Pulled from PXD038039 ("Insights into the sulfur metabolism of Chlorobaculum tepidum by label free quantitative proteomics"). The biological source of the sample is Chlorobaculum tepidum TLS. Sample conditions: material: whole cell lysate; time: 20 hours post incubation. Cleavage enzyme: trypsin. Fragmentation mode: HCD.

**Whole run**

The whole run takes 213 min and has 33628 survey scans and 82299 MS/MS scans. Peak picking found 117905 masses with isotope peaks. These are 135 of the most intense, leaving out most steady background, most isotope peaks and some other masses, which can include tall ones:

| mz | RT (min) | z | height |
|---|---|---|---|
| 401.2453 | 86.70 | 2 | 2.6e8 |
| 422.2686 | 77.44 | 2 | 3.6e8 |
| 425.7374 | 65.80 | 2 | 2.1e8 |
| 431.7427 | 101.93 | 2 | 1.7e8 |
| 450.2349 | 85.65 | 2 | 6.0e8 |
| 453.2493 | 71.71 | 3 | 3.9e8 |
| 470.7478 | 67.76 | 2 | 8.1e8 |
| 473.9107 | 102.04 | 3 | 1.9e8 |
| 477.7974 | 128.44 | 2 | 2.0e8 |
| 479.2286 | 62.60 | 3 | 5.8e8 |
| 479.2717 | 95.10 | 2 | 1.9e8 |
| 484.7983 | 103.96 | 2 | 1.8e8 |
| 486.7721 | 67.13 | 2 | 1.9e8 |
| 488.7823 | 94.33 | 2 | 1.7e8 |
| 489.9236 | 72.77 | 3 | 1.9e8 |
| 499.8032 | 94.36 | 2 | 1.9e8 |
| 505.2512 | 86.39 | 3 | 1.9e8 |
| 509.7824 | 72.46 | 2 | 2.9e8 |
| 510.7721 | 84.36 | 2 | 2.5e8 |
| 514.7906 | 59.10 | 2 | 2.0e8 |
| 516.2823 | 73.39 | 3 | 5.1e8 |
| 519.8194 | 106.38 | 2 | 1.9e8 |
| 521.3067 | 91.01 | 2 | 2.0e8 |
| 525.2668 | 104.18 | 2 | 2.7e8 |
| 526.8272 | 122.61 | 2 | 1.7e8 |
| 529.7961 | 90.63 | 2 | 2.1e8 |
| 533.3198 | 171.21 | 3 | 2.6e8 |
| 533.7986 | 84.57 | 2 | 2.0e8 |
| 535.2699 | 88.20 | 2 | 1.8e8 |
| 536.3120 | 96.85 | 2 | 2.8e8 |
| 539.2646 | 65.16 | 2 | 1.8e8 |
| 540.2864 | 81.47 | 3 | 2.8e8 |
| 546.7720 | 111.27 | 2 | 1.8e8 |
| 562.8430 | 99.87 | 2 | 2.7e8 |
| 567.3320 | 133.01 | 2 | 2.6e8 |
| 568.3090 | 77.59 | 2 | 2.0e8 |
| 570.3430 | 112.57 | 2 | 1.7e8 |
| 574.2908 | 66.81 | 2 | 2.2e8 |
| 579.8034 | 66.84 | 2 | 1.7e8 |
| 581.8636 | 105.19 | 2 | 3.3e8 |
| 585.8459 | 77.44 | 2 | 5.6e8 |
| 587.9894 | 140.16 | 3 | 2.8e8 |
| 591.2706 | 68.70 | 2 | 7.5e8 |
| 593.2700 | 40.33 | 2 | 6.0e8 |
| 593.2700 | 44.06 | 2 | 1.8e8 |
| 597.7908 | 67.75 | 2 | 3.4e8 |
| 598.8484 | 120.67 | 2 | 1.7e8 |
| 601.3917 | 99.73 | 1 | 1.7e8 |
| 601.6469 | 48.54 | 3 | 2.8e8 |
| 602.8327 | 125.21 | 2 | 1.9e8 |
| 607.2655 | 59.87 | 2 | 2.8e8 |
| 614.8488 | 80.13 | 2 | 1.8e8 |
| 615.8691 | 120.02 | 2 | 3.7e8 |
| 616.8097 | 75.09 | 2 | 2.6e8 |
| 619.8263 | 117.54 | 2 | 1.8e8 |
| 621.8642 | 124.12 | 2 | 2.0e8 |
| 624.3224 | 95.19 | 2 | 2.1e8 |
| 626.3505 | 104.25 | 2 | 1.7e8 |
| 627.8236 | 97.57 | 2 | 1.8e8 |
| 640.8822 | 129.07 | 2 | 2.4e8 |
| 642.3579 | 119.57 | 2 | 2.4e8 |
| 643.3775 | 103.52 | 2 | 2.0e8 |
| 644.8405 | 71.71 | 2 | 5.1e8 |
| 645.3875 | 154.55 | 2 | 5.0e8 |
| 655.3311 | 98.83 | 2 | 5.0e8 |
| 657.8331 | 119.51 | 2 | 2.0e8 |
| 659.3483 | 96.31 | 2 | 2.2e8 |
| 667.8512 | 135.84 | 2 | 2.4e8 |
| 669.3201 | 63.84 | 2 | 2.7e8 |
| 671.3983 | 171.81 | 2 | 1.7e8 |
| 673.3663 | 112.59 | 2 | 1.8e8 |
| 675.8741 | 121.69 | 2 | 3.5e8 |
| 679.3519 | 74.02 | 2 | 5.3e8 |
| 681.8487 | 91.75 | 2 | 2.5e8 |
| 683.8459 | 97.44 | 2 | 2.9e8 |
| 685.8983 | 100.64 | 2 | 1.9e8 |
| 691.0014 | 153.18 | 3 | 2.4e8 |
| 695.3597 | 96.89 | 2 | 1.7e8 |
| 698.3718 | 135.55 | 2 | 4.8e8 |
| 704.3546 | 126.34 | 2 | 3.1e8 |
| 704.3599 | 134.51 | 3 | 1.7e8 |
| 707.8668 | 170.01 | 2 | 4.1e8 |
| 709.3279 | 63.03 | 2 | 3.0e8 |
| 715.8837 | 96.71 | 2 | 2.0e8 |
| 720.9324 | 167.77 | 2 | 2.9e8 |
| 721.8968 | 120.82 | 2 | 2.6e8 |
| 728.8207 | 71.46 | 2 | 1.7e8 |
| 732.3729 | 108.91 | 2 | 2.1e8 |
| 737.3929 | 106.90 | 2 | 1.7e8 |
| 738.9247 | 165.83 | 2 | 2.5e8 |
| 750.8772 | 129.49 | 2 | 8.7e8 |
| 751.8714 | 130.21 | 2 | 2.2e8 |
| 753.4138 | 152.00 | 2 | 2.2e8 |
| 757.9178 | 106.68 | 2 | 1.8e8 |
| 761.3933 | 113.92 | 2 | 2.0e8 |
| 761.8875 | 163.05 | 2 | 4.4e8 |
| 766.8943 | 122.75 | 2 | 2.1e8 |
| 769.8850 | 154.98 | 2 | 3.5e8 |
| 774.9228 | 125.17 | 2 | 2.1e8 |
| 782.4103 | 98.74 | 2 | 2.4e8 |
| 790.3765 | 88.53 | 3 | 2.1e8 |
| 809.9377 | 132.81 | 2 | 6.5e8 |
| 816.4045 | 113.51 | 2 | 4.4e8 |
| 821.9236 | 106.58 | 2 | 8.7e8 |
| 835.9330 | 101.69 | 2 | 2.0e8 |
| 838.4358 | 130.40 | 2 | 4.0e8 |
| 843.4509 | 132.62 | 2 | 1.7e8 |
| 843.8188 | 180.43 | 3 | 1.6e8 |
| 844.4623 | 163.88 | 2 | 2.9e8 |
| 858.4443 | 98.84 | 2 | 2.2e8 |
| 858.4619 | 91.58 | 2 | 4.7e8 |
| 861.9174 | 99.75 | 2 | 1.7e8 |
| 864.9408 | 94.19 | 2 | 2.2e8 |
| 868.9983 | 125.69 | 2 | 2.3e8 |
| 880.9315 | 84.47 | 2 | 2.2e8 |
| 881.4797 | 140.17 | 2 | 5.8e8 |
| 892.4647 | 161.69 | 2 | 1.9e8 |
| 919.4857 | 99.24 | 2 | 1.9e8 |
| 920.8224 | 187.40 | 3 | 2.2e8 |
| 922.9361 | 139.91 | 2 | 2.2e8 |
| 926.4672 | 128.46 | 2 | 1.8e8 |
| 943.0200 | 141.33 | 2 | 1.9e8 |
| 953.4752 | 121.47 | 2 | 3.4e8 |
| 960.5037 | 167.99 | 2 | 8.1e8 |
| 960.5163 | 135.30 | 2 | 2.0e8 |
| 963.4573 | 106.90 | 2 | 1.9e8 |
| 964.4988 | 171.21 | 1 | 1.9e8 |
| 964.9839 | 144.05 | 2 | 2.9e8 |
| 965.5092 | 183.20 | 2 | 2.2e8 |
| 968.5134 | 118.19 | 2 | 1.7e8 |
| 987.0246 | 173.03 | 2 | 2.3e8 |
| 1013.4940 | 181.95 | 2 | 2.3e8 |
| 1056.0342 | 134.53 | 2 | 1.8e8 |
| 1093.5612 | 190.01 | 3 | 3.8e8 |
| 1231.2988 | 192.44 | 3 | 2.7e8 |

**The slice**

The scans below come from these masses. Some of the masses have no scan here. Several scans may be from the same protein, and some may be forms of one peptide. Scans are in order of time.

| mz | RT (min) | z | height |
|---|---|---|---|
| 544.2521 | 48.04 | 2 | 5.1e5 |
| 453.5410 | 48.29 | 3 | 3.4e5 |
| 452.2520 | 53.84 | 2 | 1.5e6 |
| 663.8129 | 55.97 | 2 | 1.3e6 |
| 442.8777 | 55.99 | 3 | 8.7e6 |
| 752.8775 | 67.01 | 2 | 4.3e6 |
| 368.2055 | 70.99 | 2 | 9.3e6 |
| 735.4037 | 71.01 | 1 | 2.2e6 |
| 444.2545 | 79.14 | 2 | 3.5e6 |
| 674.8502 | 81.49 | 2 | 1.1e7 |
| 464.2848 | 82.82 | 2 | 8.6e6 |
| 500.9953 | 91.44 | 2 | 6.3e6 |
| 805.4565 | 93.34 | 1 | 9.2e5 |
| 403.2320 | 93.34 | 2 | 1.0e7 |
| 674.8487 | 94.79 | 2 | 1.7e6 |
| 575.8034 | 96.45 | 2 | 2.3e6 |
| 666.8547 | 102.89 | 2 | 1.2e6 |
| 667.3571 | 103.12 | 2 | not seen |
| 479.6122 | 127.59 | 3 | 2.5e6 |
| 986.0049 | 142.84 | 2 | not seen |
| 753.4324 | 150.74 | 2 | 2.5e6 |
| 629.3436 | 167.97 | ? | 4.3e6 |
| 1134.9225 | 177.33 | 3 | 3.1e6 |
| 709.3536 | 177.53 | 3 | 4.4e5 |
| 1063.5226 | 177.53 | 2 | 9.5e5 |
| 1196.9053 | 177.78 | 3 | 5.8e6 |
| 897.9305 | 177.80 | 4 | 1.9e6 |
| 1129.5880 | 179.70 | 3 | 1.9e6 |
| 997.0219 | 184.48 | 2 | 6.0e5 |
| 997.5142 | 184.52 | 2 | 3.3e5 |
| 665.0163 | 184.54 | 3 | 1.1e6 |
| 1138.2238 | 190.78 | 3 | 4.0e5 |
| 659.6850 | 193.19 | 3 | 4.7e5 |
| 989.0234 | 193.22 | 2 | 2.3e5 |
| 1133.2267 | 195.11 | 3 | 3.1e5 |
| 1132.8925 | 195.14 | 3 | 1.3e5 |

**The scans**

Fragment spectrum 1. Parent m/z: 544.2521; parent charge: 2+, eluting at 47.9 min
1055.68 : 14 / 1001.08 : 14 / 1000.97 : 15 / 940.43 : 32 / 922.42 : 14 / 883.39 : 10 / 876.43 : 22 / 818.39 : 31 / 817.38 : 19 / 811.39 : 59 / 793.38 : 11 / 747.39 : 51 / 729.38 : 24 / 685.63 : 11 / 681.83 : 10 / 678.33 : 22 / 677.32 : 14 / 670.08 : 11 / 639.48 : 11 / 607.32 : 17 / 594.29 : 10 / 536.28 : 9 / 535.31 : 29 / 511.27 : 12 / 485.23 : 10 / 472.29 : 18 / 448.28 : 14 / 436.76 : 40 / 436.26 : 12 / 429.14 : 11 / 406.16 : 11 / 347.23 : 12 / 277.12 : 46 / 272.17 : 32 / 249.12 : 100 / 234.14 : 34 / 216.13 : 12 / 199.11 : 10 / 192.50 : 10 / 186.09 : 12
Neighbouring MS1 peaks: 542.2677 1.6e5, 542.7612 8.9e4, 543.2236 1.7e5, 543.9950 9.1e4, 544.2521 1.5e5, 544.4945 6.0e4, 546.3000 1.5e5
Peak identities: y2+ 234.14 | y3+ 347.23 | y4+ 448.28 | y5+ 535.31 | y7+ 811.39 | y8+ 940.43 | b2+ 277.12 | b3+ 406.16 | y2-H2O+ 216.13 | y7-CH4SO+ 747.39 | y7-H2O+ 793.38 | y8-CH4SO+ 876.43 | y8-H2O+ 922.42 | a2+ 249.12
Best match: FEEM[Oxidation]STLSK (firm)

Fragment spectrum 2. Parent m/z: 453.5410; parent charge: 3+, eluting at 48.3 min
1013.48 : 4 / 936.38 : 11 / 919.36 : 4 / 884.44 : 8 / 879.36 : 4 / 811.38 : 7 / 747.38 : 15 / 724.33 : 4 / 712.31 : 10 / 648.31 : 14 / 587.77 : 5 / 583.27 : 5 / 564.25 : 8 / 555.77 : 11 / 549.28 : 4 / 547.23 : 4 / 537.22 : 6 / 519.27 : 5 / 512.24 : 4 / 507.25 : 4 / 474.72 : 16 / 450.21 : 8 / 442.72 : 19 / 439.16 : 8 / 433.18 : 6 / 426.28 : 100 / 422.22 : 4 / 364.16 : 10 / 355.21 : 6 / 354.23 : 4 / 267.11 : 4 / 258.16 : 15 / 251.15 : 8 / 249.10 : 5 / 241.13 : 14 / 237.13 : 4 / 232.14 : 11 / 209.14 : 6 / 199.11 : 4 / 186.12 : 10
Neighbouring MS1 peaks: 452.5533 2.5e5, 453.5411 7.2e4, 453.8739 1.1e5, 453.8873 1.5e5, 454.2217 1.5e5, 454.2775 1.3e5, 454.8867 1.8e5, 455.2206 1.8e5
Peak identities: y2+ 232.14 | y3+ 450.21 | y4+ 564.25 | y7+ 879.36 | y8+ 936.38 | y9++ 537.22 | b7+ 724.33 | y3-NH3+ 433.18 | y4-NH3+ 547.23 | y8-NH3+ 919.36
Best match: TAIHGEDANW[Dioxidation]GR (good)

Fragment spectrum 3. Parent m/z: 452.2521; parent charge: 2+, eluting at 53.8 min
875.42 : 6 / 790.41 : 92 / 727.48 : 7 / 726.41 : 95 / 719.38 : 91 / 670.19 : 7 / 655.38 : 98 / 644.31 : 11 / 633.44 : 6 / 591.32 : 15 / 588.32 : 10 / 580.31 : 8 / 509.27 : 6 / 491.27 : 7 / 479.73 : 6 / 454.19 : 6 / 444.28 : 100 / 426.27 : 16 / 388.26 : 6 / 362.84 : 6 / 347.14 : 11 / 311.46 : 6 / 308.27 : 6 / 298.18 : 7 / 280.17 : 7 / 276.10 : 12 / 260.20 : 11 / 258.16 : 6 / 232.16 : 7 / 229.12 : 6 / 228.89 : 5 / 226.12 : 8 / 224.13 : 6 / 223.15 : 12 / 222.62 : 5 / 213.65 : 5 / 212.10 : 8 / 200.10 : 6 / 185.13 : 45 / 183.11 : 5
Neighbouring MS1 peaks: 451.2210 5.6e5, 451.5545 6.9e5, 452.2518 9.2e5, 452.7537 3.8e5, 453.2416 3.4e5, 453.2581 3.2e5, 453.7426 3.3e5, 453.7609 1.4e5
Peak identities: y2+ 260.20 | y4+ 444.28 | y5+ 591.32 | y7+ 719.38 | y8+ 790.41 | b2+ 185.13 | b7+ 644.31 | y4-H2O+ 426.27 | y7-CH4SO+ 655.38 | y8-CH4SO+ 726.41 | b7-CH4SO+ 580.31 | int(AGA) 200.10 | int(GAM[Oxidation]) 276.10 | int(PSL-H2O) 280.17 | int(PSL) 298.18 | int(AGAM[Oxidation]) 347.14
Best match: IAGAM[Oxidation]PSLK (firm)

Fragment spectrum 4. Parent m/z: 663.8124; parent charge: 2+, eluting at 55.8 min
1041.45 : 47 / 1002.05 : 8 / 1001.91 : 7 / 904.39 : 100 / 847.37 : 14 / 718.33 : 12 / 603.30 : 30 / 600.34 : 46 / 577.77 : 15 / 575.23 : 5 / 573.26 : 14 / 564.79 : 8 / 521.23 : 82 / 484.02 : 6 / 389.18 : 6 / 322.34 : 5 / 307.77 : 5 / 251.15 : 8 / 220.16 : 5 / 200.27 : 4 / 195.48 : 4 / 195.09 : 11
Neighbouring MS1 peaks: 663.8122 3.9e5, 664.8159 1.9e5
Compared with scan 2, this peptide measures about 31.99 Da lighter. Moved by the same mass, divided by the ion's charge: that scan's y7+ to 847.37, y8+ to 904.39, y9++ to 521.23.
Peak identities: y5+ 603.30 | y6+ 718.33 | y7+ 847.37 | y8+ 904.39 | y9+ 1041.45 | y9++ 521.23 | y10++ 577.77 | b8-H2O++ 389.18 | int(HG) 195.09 | int(IH) 251.15
Best match: TAIHGEDANWGR (firm)

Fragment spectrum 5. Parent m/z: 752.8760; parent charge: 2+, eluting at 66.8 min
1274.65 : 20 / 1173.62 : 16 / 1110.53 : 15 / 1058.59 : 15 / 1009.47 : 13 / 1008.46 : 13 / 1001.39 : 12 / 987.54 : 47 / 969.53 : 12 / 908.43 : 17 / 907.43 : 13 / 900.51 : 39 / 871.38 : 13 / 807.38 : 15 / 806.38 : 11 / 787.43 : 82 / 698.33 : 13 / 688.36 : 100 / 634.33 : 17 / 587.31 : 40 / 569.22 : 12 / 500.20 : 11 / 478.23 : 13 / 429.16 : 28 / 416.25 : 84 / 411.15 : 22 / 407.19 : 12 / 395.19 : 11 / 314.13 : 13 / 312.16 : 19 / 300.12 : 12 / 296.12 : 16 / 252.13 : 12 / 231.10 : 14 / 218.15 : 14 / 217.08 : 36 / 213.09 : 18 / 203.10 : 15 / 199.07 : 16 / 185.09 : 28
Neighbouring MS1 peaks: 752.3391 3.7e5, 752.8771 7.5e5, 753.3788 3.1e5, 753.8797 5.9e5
Peak identities: y2+ 218.15 | y4+ 416.25 | y6+ 587.31 | y7+ 688.36 | y8+ 787.43 | y9+ 900.51 | y10+ 987.54 | y11+ 1058.59 | y13+ 1274.65 | b2+ 231.10 | y10-H2O+ 969.53 | b2-H2O+ 213.09 | b3-H2O+ 314.13 | b4-H2O+ 429.16 | b5-H2O+ 500.20 | a2+ 203.10 | int(TD-H2O) 199.07 | int(TD) 217.08
Best match: ETTDASLVTGNPTAK (firm)

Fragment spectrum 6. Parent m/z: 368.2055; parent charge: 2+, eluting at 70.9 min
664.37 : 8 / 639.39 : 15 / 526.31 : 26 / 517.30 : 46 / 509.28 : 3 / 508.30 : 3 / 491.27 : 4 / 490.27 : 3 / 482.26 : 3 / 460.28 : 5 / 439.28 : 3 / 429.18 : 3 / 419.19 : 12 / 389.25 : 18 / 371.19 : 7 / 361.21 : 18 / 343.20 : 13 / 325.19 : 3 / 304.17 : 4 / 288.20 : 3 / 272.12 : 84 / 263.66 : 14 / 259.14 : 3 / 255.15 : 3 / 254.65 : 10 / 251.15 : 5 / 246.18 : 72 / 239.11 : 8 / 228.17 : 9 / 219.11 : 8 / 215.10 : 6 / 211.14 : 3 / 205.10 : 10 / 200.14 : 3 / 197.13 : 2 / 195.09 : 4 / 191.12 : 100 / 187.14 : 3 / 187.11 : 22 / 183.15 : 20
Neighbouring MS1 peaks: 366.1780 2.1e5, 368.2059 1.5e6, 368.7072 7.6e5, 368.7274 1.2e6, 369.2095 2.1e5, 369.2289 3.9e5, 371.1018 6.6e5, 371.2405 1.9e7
Peak identities: y2+ 246.18 | y3+ 361.21 | y4+ 460.28 | y5+ 517.30 | y6+ 664.37 | b2+ 219.11 | y2-H2O+ 228.17 | y3-H2O+ 343.20 | a2+ 191.12 | int(VD-CO) 187.11 | int(FG) 205.10 | int(VD) 215.10 | int(GVD) 272.12 | int(FGV) 304.17 | int(GVDV) 371.19 | int(FGVD) 419.19
Best match: AFGVDVK (firm)

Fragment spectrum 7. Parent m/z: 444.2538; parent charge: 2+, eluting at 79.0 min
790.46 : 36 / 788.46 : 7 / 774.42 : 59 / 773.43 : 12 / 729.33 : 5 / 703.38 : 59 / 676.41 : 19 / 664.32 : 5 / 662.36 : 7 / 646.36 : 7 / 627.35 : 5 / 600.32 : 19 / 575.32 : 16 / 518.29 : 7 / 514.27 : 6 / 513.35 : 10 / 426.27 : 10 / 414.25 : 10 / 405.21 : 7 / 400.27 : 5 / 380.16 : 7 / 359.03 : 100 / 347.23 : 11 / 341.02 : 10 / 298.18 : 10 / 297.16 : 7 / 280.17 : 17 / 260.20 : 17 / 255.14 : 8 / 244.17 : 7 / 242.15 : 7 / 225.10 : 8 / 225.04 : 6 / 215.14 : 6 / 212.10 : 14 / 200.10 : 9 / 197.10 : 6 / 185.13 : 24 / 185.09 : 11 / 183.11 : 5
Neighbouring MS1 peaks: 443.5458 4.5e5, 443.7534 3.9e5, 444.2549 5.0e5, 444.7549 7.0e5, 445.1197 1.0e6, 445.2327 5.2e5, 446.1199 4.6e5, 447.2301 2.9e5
Relative to scan 3, this peptide measures about 16.00 Da lighter. The peaks in common include scan 3's b2+ and y2+. Shifted by that mass: scan 3's y5+ to 575.32, y7+ to 703.38, y8+ to 774.42.
Peak identities: y2+ 260.20 | y3+ 347.23 | y5+ 575.32 | y6+ 646.36 | y7+ 703.38 | y8+ 774.42 | b2+ 185.13 | b3+ 242.15 | y4-H2O+ 426.27 | int(AGA) 200.10 | int(PSL-H2O) 280.17 | int(PSL) 298.18
Best match: IAGAMPSLK (firm)

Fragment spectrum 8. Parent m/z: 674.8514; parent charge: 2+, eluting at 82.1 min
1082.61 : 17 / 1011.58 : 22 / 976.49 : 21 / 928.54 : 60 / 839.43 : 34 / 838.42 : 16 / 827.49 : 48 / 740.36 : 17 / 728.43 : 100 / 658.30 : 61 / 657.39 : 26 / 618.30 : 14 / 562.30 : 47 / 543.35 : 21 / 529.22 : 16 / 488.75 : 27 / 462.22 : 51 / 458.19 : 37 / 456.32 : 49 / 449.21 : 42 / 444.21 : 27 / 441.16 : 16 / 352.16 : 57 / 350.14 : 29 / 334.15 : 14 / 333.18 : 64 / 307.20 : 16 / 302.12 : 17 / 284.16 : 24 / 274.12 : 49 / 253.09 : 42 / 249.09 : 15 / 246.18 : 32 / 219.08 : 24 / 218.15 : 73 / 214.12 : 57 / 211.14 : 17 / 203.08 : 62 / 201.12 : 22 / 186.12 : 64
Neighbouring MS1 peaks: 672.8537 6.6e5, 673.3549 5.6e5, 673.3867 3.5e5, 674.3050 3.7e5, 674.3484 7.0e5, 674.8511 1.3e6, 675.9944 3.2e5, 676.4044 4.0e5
Peak identities: y2+ 246.18 | y4+ 456.32 | y5+ 543.35 | y6+ 657.39 | y7+ 728.43 | y8+ 827.49 | y9+ 928.54 | b2+ 203.08 | b3+ 274.12 | y10-CH4SO+ 1011.58 | y11-CH4SO+ 1082.61
Best match: MAAM[Oxidation]TVANSPLVK (good)

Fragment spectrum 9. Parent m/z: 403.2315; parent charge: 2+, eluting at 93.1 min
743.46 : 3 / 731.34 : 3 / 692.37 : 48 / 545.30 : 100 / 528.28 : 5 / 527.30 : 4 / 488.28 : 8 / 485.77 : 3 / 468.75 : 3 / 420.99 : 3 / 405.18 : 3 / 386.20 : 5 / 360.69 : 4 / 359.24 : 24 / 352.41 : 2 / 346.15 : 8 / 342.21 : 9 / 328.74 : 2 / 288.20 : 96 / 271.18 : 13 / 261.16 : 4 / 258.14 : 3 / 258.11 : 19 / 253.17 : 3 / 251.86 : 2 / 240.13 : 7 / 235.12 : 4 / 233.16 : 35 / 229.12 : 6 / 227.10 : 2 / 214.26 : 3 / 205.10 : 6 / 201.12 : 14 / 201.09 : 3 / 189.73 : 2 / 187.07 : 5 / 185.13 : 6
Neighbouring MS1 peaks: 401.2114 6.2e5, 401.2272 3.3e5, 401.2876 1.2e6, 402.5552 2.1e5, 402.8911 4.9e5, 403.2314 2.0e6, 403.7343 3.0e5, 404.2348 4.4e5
Peak identities: y2+ 288.20 | y3+ 359.24 | y4+ 488.28 | y5+ 545.30 | y6+ 692.37 | b2+ 261.16 | y2-NH3+ 271.18 | y3-NH3+ 342.21 | y5-H2O+ 527.30 | y5-NH3+ 528.28 | a2+ 233.16 | int(AL) 185.13 | int(GE) 187.07 | int(EA) 201.09 | int(FG) 205.10 | int(GEA) 258.11 | int(FGEA) 405.18
Best match: LFGEALR (firm)

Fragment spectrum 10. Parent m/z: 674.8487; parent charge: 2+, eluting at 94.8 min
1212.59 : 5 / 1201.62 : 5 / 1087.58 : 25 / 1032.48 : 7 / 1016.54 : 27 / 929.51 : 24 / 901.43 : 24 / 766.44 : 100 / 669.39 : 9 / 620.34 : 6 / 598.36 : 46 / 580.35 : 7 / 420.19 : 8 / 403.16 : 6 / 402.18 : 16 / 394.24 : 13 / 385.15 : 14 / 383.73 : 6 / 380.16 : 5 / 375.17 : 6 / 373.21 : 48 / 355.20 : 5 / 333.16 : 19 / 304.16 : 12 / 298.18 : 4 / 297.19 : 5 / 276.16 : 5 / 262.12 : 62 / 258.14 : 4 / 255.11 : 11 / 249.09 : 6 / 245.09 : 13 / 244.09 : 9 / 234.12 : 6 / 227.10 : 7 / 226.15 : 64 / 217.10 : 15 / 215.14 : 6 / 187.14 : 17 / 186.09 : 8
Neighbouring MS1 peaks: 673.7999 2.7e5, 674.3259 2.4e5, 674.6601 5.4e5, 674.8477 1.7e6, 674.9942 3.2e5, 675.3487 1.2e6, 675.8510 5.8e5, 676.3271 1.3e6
Peak identities: no ion series assigned
Best match: MAAM[Oxidation]TVANSPLVK (tentative); M[Oxidation]AAMTVANSPLVK (speculative)

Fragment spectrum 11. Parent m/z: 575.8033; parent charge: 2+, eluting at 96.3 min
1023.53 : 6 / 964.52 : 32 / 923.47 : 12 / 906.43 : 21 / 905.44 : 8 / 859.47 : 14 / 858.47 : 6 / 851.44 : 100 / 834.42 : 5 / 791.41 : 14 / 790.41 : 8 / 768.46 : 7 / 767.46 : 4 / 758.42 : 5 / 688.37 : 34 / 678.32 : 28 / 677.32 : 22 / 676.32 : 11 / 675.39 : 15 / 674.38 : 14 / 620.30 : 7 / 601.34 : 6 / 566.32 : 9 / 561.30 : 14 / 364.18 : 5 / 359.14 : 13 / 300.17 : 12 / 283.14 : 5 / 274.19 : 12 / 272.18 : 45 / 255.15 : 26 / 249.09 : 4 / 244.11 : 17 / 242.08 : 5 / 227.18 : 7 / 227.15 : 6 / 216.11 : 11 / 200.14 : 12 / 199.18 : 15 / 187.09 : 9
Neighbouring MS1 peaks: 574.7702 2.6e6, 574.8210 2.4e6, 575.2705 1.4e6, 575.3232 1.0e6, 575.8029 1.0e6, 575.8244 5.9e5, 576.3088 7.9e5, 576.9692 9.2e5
Peak identities: y5+ 601.34 | y6+ 688.37 | y7+ 851.44 | y8+ 964.52 | b2+ 300.17 | y7-NH3+ 834.42 | a2+ 272.18
Best match: WLYSNQALR (firm)

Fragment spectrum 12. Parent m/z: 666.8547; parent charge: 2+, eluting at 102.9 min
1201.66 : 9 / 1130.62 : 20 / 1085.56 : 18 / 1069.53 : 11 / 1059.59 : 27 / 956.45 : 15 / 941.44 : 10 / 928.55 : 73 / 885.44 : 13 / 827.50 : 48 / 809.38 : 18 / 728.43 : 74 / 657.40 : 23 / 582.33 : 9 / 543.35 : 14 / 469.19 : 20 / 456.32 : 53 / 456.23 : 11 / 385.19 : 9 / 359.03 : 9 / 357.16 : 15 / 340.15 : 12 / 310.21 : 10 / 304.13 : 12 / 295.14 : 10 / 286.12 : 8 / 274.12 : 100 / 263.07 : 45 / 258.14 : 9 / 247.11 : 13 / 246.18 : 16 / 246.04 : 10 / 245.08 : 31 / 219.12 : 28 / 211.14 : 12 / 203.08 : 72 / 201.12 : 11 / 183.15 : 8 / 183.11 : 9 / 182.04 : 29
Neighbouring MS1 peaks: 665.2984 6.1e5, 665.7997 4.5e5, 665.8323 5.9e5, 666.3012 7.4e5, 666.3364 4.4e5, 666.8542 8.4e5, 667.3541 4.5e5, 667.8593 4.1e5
Relative to scan 8, the neutral mass is about 15.99 Da lighter. The peaks in common include scan 8's b3+, y2+, y4+, y5+, y6+, y7+, y8+ and y9+.
Peak identities: y2+ 246.18 | y4+ 456.32 | y5+ 543.35 | y6+ 657.40 | y7+ 728.43 | y8+ 827.50 | y9+ 928.55 | y10+ 1059.59 | y11+ 1130.62 | y12+ 1201.66 | b2+ 203.08 | b3+ 274.12 | int(TV-H2O) 183.11 | int(PL-CO) 183.15 | int(TV) 201.12 | int(PL) 211.14 | int(AMT-H2O) 286.12 | int(AMT) 304.13 | int(PLV) 310.21
Best match: MAAMTVANSPLVK (firm)

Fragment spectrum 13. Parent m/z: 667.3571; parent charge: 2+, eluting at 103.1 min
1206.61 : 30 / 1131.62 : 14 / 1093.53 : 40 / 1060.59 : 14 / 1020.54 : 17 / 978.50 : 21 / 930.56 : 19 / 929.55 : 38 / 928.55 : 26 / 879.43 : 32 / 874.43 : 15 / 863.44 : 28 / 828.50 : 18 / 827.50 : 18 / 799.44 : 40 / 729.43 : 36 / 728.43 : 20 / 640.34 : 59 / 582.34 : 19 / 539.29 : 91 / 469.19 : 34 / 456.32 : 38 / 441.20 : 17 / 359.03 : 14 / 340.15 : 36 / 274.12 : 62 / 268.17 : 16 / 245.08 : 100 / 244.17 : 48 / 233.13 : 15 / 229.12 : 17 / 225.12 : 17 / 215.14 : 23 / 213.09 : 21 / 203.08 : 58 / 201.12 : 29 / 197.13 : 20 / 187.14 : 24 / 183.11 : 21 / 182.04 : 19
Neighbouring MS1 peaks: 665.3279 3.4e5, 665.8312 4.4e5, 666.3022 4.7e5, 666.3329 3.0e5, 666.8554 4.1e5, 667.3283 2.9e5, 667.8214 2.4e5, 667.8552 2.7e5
Peak identities: y4+ 456.32 | y7+ 728.43 | y8+ 827.50 | y9+ 928.55 | b2+ 203.08 | b3+ 274.12 | y7+ isotope 729.43 | y8+ isotope 828.50 | y9+ isotope 929.55
Best match: MAAMTVANSPLVK selected as M+1 (firm)

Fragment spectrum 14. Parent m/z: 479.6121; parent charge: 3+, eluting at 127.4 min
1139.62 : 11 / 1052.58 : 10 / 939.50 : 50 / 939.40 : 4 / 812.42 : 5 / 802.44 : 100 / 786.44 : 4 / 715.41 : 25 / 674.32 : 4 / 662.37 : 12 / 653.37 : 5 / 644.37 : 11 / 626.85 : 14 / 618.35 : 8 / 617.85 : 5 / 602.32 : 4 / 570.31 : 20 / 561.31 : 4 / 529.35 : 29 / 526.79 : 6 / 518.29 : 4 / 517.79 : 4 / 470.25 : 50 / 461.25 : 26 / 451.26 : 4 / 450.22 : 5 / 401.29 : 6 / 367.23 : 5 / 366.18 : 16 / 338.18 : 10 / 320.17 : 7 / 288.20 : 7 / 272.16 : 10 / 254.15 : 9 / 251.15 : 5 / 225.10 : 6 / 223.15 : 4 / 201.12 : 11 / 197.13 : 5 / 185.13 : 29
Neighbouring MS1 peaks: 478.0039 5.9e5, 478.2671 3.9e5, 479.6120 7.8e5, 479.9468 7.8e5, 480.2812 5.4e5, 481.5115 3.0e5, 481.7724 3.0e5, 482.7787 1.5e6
Peak identities: y2+ 288.20 | y3+ 401.29 | y4+ 529.35 | y5+ 644.37 | y6+ 715.41 | y7+ 802.44 | y8+ 939.50 | y8++ 470.25 | y9+ 1052.58 | y9++ 526.79 | y10+ 1139.62 | y10++ 570.31 | y11++ 626.85 | y12++ 662.37 | b2+ 185.13 | y8-H2O++ 461.25 | y9-H2O++ 517.79 | y10-H2O++ 561.31 | y11-H2O++ 617.85 | y12-H2O++ 653.37 | b4-H2O+ 367.23 | int(IS) 201.12 | int(LH-CO) 223.15 | int(HS) 225.10 | int(LH) 251.15 | int(AIS-H2O) 254.15 | int(AIS) 272.16 | int(SLH-H2O) 320.17 | int(SLH) 338.18 | int(ISLH) 451.26 | y9-H2O++ isotope 518.29
Best match: LAISLHSADQLIR (firm)

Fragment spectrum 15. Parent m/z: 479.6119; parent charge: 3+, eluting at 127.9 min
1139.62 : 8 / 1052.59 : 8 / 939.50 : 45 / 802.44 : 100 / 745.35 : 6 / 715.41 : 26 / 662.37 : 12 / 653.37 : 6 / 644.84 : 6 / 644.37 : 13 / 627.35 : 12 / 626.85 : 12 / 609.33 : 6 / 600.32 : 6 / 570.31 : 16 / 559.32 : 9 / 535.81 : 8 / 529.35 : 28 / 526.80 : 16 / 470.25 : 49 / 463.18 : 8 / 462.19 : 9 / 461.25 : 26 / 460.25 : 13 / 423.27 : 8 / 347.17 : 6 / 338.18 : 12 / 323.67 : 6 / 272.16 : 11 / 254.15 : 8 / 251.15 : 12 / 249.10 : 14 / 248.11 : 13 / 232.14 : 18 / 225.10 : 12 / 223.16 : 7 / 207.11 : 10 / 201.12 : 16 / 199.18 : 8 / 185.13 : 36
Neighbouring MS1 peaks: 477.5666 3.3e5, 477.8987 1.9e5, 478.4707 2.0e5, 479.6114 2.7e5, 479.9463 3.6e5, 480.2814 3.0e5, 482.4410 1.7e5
The same precursor as scan 14. Recurring here: scan 14's y8+, y8++, y9+, y9++, y10+, y10++, y11++ and y12++.
Peak identities: y4+ 529.35 | y5+ 644.37 | y6+ 715.41 | y7+ 802.44 | y8+ 939.50 | y8++ 470.25 | y9+ 1052.59 | y9++ 526.80 | y10+ 1139.62 | y10++ 570.31 | y11++ 626.85 | y12++ 662.37 | b2+ 185.13 | y8-H2O++ 461.25 | y12-H2O++ 653.37 | int(IS) 201.12 | int(LH-CO) 223.16 | int(HS) 225.10 | int(LH) 251.15 | int(AIS-H2O) 254.15 | int(AIS) 272.16 | int(SLH) 338.18 | y11++ isotope 627.35
Best match: LAISLHSADQLIR (firm)

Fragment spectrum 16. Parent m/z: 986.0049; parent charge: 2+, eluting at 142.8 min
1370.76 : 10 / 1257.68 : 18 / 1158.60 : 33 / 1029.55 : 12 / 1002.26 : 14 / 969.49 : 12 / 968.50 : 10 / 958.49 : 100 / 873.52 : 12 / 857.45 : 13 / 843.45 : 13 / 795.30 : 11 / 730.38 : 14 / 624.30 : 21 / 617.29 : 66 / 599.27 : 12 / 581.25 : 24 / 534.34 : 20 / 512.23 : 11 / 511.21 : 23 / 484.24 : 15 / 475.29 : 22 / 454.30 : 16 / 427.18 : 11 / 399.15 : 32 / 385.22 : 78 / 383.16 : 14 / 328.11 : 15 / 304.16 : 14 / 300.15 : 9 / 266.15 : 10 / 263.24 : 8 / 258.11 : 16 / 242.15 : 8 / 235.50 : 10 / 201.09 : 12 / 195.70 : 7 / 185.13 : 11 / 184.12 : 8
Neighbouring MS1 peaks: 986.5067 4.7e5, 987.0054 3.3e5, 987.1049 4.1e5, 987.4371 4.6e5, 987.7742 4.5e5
Peak identities: y2+ 304.16 | y5+ 617.29 | y6+ 730.38 | y7+ 843.45 | y9+ 1029.55 | y10+ 1158.60 | y12+ 1370.76
Best match: LEDNELVESVLIPSEER (good)

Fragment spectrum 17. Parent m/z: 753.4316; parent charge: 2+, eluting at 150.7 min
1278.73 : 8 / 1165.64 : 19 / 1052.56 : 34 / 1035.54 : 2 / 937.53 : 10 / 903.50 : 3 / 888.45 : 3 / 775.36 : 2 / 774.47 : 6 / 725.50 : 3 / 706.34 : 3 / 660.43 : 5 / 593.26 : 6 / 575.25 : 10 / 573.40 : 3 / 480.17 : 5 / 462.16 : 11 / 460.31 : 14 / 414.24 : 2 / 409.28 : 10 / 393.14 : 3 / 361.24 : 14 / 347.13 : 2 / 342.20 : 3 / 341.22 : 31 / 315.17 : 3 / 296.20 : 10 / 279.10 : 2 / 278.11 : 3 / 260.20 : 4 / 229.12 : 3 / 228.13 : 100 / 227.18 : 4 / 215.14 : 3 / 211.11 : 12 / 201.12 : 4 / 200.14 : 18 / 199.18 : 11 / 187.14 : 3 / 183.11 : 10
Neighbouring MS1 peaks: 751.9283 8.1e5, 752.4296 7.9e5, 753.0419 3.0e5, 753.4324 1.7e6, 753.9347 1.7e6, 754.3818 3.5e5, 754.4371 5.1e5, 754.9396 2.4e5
Peak identities: y2+ 260.20 | y3+ 361.24 | y4+ 460.31 | y5+ 573.40 | y6+ 660.43 | y7+ 774.47 | y8+ 937.53 | y9+ 1052.56 | y10+ 1165.64 | y11+ 1278.73 | b2+ 228.13 | b3+ 341.22 | y9-NH3+ 1035.54 | b2-NH3+ 211.11 | a2+ 200.14 | int(SI-H2O) 183.11 | int(TL-CO) 187.14 | int(LI-CO) 199.18 | int(SI) 201.12 | int(TL) 215.14 | int(LI) 227.18 | int(ID) 229.12 | int(YN) 278.11 | int(DY) 279.10 | int(NSI) 315.17 | int(LID) 342.20 | int(DYN) 393.14 | int(NSIV) 414.24 | int(DYNS) 480.17
Best match: INLIDYNSIVTLK (firm)

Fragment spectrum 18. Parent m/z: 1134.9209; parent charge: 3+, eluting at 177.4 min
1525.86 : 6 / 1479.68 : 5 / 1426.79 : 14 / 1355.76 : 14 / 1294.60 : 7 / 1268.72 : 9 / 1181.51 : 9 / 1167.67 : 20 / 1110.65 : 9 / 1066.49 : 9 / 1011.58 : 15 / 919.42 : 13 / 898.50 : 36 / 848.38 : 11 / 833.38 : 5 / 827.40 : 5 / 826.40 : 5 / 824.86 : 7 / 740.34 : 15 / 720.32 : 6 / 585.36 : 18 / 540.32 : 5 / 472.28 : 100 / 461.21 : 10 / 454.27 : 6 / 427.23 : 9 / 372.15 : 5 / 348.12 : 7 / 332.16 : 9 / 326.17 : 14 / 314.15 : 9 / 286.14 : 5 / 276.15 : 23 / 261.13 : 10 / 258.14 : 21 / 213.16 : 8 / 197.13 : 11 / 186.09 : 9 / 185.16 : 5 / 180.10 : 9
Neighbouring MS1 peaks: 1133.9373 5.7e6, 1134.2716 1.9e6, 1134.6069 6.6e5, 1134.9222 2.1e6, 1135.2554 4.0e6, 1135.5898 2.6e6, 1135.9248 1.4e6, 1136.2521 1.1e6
Peak identities: y2+ 276.15 | y4+ 472.28 | y5+ 585.36 | y8+ 898.50 | y9+ 1011.58 | y10+ 1110.65 | y11+ 1167.67 | y12+ 1268.72 | y13+ 1355.76 | y14+ 1426.79 | y15+ 1525.86 | b2+ 261.13 | b3+ 332.16 | b4+ 461.21 | b7+ 720.32 | b8+ 848.38 | b9+ 919.42 | b10+ 1066.49 | b11+ 1181.51 | b12+ 1294.60 | b14+ 1479.68 | y2-H2O+ 258.14 | y4-H2O+ 454.27 | b2-CH4SO+ 197.13 | int(VL-CO) 185.16 | int(NA) 186.09 | int(VL) 213.16 | int(GEV) 286.14 | int(GQQ) 314.15 | int(PVE) 326.17 | int(M[Oxidation]AE) 348.12 | int(NAGE) 372.15 | int(IGQQ) 427.23
Best match: LM[Oxidation]AESTAQAFDLNAGEVLVASTGVIGQQLPVEK (firm)

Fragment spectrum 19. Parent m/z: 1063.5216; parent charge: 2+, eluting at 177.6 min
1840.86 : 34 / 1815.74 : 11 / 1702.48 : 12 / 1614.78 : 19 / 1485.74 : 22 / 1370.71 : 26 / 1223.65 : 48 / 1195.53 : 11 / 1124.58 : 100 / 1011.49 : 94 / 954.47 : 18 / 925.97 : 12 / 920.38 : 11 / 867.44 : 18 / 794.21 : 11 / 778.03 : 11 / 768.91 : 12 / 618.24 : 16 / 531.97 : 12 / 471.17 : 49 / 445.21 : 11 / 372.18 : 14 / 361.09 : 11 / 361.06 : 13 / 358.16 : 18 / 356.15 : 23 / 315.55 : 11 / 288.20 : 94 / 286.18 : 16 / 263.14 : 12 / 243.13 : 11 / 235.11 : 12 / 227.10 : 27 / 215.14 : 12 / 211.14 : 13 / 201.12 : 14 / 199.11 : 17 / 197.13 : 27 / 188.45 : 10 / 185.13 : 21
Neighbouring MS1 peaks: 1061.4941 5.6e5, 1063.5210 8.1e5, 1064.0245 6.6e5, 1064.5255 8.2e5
Peak identities: y2+ 288.20 | y7+ 867.44 | y8+ 954.47 | y9+ 1011.49 | y10+ 1124.58 | y11+ 1223.65 | y12+ 1370.71 | y13+ 1485.74 | y14+ 1614.78 | y16+ 1840.86 | b2+ 185.13 | b3+ 286.18 | int(LT-H2O) 197.13 | int(TP) 199.11 | int(LT) 215.14 | int(PE) 227.10 | int(PEE) 356.15 | int(PEED) 471.17 | int(PEEDF) 618.24
Best match: ALTPEEDFVLGSMLGYDIR (good)

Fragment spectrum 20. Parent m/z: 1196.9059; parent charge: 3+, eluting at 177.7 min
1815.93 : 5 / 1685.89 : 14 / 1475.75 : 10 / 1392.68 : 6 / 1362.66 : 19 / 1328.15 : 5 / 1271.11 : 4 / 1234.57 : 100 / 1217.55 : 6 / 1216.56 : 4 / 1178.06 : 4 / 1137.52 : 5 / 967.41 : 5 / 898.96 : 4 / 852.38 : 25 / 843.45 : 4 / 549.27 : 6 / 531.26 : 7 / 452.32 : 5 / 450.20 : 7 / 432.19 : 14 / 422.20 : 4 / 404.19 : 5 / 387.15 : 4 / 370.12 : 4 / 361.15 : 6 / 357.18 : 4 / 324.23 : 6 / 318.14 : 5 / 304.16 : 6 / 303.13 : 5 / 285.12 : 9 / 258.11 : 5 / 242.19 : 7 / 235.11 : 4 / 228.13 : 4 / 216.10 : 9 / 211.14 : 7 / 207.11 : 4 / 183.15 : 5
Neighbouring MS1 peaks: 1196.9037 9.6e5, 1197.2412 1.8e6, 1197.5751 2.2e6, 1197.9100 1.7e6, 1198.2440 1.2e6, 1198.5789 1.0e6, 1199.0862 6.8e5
Peak identities: y2+ 304.16 | y7+ 852.38 | y8+ 967.41 | y10+ 1137.52 | y11+ 1234.57 | y12+ 1362.66 | y13+ 1475.75 | y15+ 1685.89 | y15++ 843.45 | y22++ 1271.11 | b3+ 216.10 | b4+ 303.13 | b5+ 450.20 | b6+ 549.27 | y16-H2O++ 898.96 | b4-H2O+ 285.12 | b5-H2O+ 432.19 | b6-H2O+ 531.26 | a5+ 422.20 | int(PI-CO) 183.15 | int(SF-CO) 207.11 | int(PI) 211.14 | int(VQ) 228.13 | int(SF) 235.11 | int(LK) 242.19 | int(QE) 258.11 | int(PIL) 324.23 | int(VQE) 357.18 | int(QEE) 387.15 | int(PILK) 452.32
Best match: SGASFVQEELSVYFDDEPILKPGLDANFSEER (good)

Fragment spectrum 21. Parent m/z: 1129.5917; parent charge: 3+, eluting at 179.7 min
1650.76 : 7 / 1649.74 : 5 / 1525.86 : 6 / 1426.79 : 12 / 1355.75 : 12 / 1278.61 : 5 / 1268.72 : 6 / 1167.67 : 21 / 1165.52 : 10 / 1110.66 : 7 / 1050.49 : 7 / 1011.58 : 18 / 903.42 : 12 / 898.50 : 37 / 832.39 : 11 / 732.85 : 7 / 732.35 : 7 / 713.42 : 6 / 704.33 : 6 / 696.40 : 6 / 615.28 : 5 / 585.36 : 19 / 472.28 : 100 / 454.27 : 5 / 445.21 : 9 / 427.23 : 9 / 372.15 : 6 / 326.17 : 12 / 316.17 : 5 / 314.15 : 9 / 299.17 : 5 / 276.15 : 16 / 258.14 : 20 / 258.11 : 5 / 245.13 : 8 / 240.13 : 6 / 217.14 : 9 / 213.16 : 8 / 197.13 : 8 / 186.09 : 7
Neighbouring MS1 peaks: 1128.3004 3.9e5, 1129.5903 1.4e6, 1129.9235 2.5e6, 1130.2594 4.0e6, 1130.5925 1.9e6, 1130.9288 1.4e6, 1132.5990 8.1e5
Relative to scan 18, this peptide measures about 15.99 Da lighter. Recurring here: that scan's y8+, y9+, y10+, y11+, y12+, y13+, y14+ and y15+. Shifted by that mass: scan 18's b2+ to 245.13, b3+ to 316.17, b4+ to 445.21, b7+ to 704.33, b8+ to 832.39.
Peak identities: y2+ 276.15 | y4+ 472.28 | y5+ 585.36 | y6+ 713.42 | y8+ 898.50 | y9+ 1011.58 | y10+ 1110.66 | y11+ 1167.67 | y12+ 1268.72 | y13+ 1355.75 | y14+ 1426.79 | y15+ 1525.86 | b2+ 245.13 | b3+ 316.17 | b4+ 445.21 | b7+ 704.33 | b8+ 832.39 | b9+ 903.42 | b10+ 1050.49 | b11+ 1165.52 | b12+ 1278.61 | b16+ 1649.74 | y2-H2O+ 258.14 | y4-H2O+ 454.27 | y6-NH3+ 696.40 | b6-H2O+ 615.28 | a2+ 217.14 | int(NA) 186.09 | int(PV) 197.13 | int(VL) 213.16 | int(AGE) 258.11 | int(LNA) 299.17 | int(GQQ) 314.15 | int(PVE) 326.17 | int(NAGE) 372.15 | int(IGQQ) 427.23 | b16+ isotope 1650.76
Best match: LMAESTAQAFDLNAGEVLVASTGVIGQQLPVEK (firm)

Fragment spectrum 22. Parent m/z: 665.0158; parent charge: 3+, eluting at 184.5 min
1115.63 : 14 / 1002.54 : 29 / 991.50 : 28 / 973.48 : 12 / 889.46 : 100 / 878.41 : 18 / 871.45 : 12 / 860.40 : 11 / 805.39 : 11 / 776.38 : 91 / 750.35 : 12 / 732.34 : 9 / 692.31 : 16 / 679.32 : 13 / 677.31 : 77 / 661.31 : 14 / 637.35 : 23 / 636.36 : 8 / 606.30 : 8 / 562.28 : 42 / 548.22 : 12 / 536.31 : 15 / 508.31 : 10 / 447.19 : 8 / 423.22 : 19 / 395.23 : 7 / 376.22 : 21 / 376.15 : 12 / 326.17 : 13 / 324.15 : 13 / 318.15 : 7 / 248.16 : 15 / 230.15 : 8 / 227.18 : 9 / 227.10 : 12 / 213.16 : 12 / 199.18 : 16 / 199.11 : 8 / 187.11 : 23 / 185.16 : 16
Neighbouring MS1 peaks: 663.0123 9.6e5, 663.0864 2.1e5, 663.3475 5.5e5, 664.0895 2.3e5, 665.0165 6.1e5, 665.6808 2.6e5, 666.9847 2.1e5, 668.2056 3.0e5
Peak identities: y2+ 248.16 | y4+ 376.22 | y6+ 562.28 | y7+ 677.31 | y8+ 776.38 | y9+ 889.46 | y10+ 1002.54 | y11+ 1115.63 | b2+ 187.11 | b3+ 318.15 | b6+ 679.32 | b7+ 750.35 | b8+ 878.41 | b9+ 991.50 | y2-H2O+ 230.15 | y9-H2O+ 871.45 | b5-H2O+ 548.22 | b6-H2O+ 661.31 | b7-H2O+ 732.34 | b8-H2O+ 860.40 | b9-H2O+ 973.48 | int(IV-CO) 185.16 | int(LI-CO) 199.18 | int(IV) 213.16 | int(LI) 227.18
Best match: SVMTM[Oxidation]LAQLIIVDGEGATK (good); SVM[Oxidation]TMLAQLIIVDGEGATK (speculative)

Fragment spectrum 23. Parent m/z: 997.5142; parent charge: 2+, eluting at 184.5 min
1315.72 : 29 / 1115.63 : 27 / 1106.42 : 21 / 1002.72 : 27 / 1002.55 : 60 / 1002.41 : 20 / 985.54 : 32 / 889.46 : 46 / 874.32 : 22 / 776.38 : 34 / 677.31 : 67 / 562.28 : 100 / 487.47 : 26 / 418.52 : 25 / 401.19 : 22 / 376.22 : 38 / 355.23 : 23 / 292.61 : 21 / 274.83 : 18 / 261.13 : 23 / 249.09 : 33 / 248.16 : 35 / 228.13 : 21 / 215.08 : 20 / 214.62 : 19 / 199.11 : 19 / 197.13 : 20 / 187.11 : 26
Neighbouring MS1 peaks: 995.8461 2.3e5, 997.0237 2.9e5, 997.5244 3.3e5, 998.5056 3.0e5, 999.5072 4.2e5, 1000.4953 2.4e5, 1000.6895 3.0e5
Compared with scan 22, the neutral mass is about 0.99 Da heavier. Shared peaks include scan 22's y2+, y4+, y6+, y7+, y8+, y9+, y10+ and y11+.
Peak identities: y2+ 248.16 | y4+ 376.22 | y6+ 562.28 | y7+ 677.31 | y8+ 776.38 | y9+ 889.46 | y10+ 1002.55 | y11+ 1115.63 | y13+ 1315.72 | b2+ 187.11 | int(M[Oxidation]T) 249.09
Best match: SVM[Oxidation]TMLAQ[Deamidated]LIIVDGEGATK (fair); SVMTM[Oxidation]LAQLIIVDGEGATK selected as M+1 (speculative)

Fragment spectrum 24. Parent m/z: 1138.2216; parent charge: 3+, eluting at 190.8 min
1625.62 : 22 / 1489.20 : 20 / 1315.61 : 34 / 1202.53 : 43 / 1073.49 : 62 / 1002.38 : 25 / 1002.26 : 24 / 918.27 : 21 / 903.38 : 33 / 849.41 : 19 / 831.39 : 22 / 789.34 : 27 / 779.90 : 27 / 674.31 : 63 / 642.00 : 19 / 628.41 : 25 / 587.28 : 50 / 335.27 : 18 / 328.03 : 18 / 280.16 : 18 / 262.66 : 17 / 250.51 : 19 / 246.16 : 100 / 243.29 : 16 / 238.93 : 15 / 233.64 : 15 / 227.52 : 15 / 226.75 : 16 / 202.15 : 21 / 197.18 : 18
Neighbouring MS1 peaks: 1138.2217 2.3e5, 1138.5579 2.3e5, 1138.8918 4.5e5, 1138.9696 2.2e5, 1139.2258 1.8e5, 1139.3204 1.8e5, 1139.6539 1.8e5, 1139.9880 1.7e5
Peak identities: y2+ 246.16 | y5+ 587.28 | y6+ 674.31 | y7+ 789.34 | y8+ 903.38 | y10+ 1073.49 | y11+ 1202.53 | y12+ 1315.61 | b8+ 849.41
Best match: AINSYNSVTSQPVTLVYM[Oxidation]LLEGINDSPEDAR (good)

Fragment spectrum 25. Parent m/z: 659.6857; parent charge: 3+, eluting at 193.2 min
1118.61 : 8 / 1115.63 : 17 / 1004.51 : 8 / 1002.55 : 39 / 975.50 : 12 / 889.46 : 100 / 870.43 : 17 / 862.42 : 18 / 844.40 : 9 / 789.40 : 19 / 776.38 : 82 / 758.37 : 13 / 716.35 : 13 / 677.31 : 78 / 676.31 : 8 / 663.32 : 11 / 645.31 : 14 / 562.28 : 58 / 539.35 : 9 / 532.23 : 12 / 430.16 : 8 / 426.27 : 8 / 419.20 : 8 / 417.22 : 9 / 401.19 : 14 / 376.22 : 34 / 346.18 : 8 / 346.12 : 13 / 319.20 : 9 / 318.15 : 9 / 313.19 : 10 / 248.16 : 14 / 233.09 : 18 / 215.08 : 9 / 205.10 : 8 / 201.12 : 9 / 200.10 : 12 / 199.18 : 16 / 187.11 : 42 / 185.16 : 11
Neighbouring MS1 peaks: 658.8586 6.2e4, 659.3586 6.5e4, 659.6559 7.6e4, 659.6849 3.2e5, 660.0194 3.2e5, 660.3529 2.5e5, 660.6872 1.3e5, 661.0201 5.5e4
Against scan 22, this peptide measures about 15.99 Da lighter. The peaks in common include scan 22's y2+, y4+, y6+, y7+, y8+, y9+, y10+ and y11+. Shifted by that mass: scan 22's b6+ to 663.32, b8+ to 862.42, b9+ to 975.50.
Peak identities: y2+ 248.16 | y3+ 319.20 | y4+ 376.22 | y6+ 562.28 | y7+ 677.31 | y8+ 776.38 | y9+ 889.46 | y10+ 1002.55 | y11+ 1115.63 | b2+ 187.11 | b3+ 318.15 | b4+ 419.20 | b6+ 663.32 | b8+ 862.42 | b9+ 975.50 | y8-H2O+ 758.37 | b4-H2O+ 401.19 | b5-H2O+ 532.23 | b6-H2O+ 645.31 | b7-H2O+ 716.35 | b8-H2O+ 844.40 | int(AQ) 200.10 | int(MT-CO) 205.10 | int(MT-H2O) 215.08 | int(MT) 233.09 | int(LAQ) 313.19 | int(TML) 346.18 | int(TMLA) 417.22 | int(LAQL) 426.27
Best match: SVMTMLAQLIIVDGEGATK (firm)

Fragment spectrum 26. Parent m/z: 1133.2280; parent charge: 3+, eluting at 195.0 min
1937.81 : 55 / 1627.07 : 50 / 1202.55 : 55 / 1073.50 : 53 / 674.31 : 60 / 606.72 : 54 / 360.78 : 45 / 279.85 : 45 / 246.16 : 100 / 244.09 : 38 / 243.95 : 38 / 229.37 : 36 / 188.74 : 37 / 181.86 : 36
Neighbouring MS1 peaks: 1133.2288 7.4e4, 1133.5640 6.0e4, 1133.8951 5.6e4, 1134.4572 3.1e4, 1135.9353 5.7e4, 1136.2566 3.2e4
Peak identities: y2+ 246.16 | y6+ 674.31 | y10+ 1073.50 | y11+ 1202.55
Best match: AINSYNSVTSQPVTLVYMLLEGINDSPEDAR selected as M+1 (tentative)

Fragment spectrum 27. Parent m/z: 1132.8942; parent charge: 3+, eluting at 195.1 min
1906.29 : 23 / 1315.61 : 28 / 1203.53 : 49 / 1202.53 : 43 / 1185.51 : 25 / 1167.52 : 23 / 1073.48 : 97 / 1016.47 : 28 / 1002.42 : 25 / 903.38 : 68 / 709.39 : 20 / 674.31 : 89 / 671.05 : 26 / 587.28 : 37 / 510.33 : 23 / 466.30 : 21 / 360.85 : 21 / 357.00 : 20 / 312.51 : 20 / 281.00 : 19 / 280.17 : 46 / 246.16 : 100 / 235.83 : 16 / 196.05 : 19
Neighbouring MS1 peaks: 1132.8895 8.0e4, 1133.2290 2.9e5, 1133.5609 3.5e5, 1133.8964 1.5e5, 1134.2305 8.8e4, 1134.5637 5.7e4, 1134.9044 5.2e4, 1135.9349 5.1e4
Against scan 24, the neutral mass is about 15.98 Da lighter. The peaks in common include scan 24's y2+, y5+, y6+, y8+, y10+, y11+ and y12+.
Peak identities: y2+ 246.16 | y5+ 587.28 | y6+ 674.31 | y8+ 903.38 | y9+ 1016.47 | y10+ 1073.48 | y11+ 1202.53 | y12+ 1315.61 | int(PVTLV) 510.33 | y11+ isotope 1203.53
Best match: AINSYNSVTSQPVTLVYMLLEGINDSPEDAR (good)

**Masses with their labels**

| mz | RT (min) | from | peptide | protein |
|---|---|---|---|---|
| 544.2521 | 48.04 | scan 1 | FEEM[Oxidation]STLSK | rlmN |
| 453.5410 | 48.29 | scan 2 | TAIHGEDANW[Dioxidation]GR | argJ |
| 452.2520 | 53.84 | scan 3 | IAGAM[Oxidation]PSLK | argJ |
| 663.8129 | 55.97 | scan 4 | TAIHGEDANWGR | argJ |
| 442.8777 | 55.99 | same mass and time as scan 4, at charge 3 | TAIHGEDANWGR | argJ |
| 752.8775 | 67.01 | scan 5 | ETTDASLVTGNPTAK | rlmN |
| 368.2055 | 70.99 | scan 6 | AFGVDVK | argJ |
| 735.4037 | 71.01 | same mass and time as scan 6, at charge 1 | AFGVDVK | argJ |
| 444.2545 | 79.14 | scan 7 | IAGAMPSLK | argJ |
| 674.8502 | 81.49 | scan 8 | MAAM[Oxidation]TVANSPLVK | argJ |
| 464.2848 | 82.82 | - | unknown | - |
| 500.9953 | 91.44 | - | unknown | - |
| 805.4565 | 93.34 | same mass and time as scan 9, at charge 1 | LFGEALR | argJ |
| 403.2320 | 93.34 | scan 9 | LFGEALR | argJ |
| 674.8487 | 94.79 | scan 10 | MAAM[Oxidation]TVANSPLVK (uncertain) | argJ, if the peptide is right |
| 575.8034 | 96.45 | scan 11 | WLYSNQALR | rlmN |
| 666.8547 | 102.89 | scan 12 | MAAMTVANSPLVK | argJ |
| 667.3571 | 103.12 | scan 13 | MAAMTVANSPLVK selected as M+1 | argJ |
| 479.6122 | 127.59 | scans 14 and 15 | LAISLHSADQLIR | rlmN |
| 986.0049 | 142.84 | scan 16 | LEDNELVESVLIPSEER | rlmN |
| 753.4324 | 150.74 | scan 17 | INLIDYNSIVTLK | rlmN |
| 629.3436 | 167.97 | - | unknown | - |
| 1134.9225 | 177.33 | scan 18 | LM[Oxidation]AESTAQAFDLNAGEVLVASTGVIGQQLPVEK | argJ |
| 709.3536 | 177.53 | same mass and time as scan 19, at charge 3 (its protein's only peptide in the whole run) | ALTPEEDFVLGSMLGYDIR | DUF2023 domain-containing protein (Q8KBQ0) (rests on one peptide) |
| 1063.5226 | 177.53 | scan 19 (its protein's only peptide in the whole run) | ALTPEEDFVLGSMLGYDIR | DUF2023 domain-containing protein (Q8KBQ0) (rests on one peptide) |
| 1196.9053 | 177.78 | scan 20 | SGASFVQEELSVYFDDEPILKPGLDANFSEER | argJ |
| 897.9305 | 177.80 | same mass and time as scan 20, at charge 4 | SGASFVQEELSVYFDDEPILKPGLDANFSEER | argJ |
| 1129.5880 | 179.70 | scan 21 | LMAESTAQAFDLNAGEVLVASTGVIGQQLPVEK | argJ |
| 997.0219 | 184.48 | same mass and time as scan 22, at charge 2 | SVMTM[Oxidation]LAQLIIVDGEGATK (site uncertain) | argJ |
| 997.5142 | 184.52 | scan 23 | SVM[Oxidation]TMLAQ[Deamidated]LIIVDGEGATK (modification uncertain) | argJ |
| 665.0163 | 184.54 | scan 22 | SVMTM[Oxidation]LAQLIIVDGEGATK (site uncertain) | argJ |
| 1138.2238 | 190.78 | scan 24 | AINSYNSVTSQPVTLVYM[Oxidation]LLEGINDSPEDAR | rlmN |
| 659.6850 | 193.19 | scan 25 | SVMTMLAQLIIVDGEGATK | argJ |
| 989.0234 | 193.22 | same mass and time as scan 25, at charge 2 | SVMTMLAQLIIVDGEGATK | argJ |
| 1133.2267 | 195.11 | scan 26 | AINSYNSVTSQPVTLVYMLLEGINDSPEDAR selected as M+1 (uncertain) | rlmN, if the peptide is right |
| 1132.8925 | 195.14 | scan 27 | AINSYNSVTSQPVTLVYMLLEGINDSPEDAR | rlmN |

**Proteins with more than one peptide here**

- Scans 1, 5, 11, 14, 15, 16, 17, 24 and 27: 7 peptides of Probable dual-specificity RNA methyltransferase RlmN (rlmN, Q8KD71). These scans cover residues 53-70, 93-107, 112-128, 243-255, 273-303 and 316-328 of its 374 residues. Scan 26 may belong here too.
- Scans 2, 3, 4, 6, 7, 8, 9, 12, 13, 18, 20, 21, 22, 23 and 25: 8 peptides of Arginine biosynthesis bifunctional protein ArgJ (argJ, P59611). These scans cover residues 98-139, 163-169, 256-281, 298-322 and 330-361 of its 404 residues. Scan 10 may belong here too.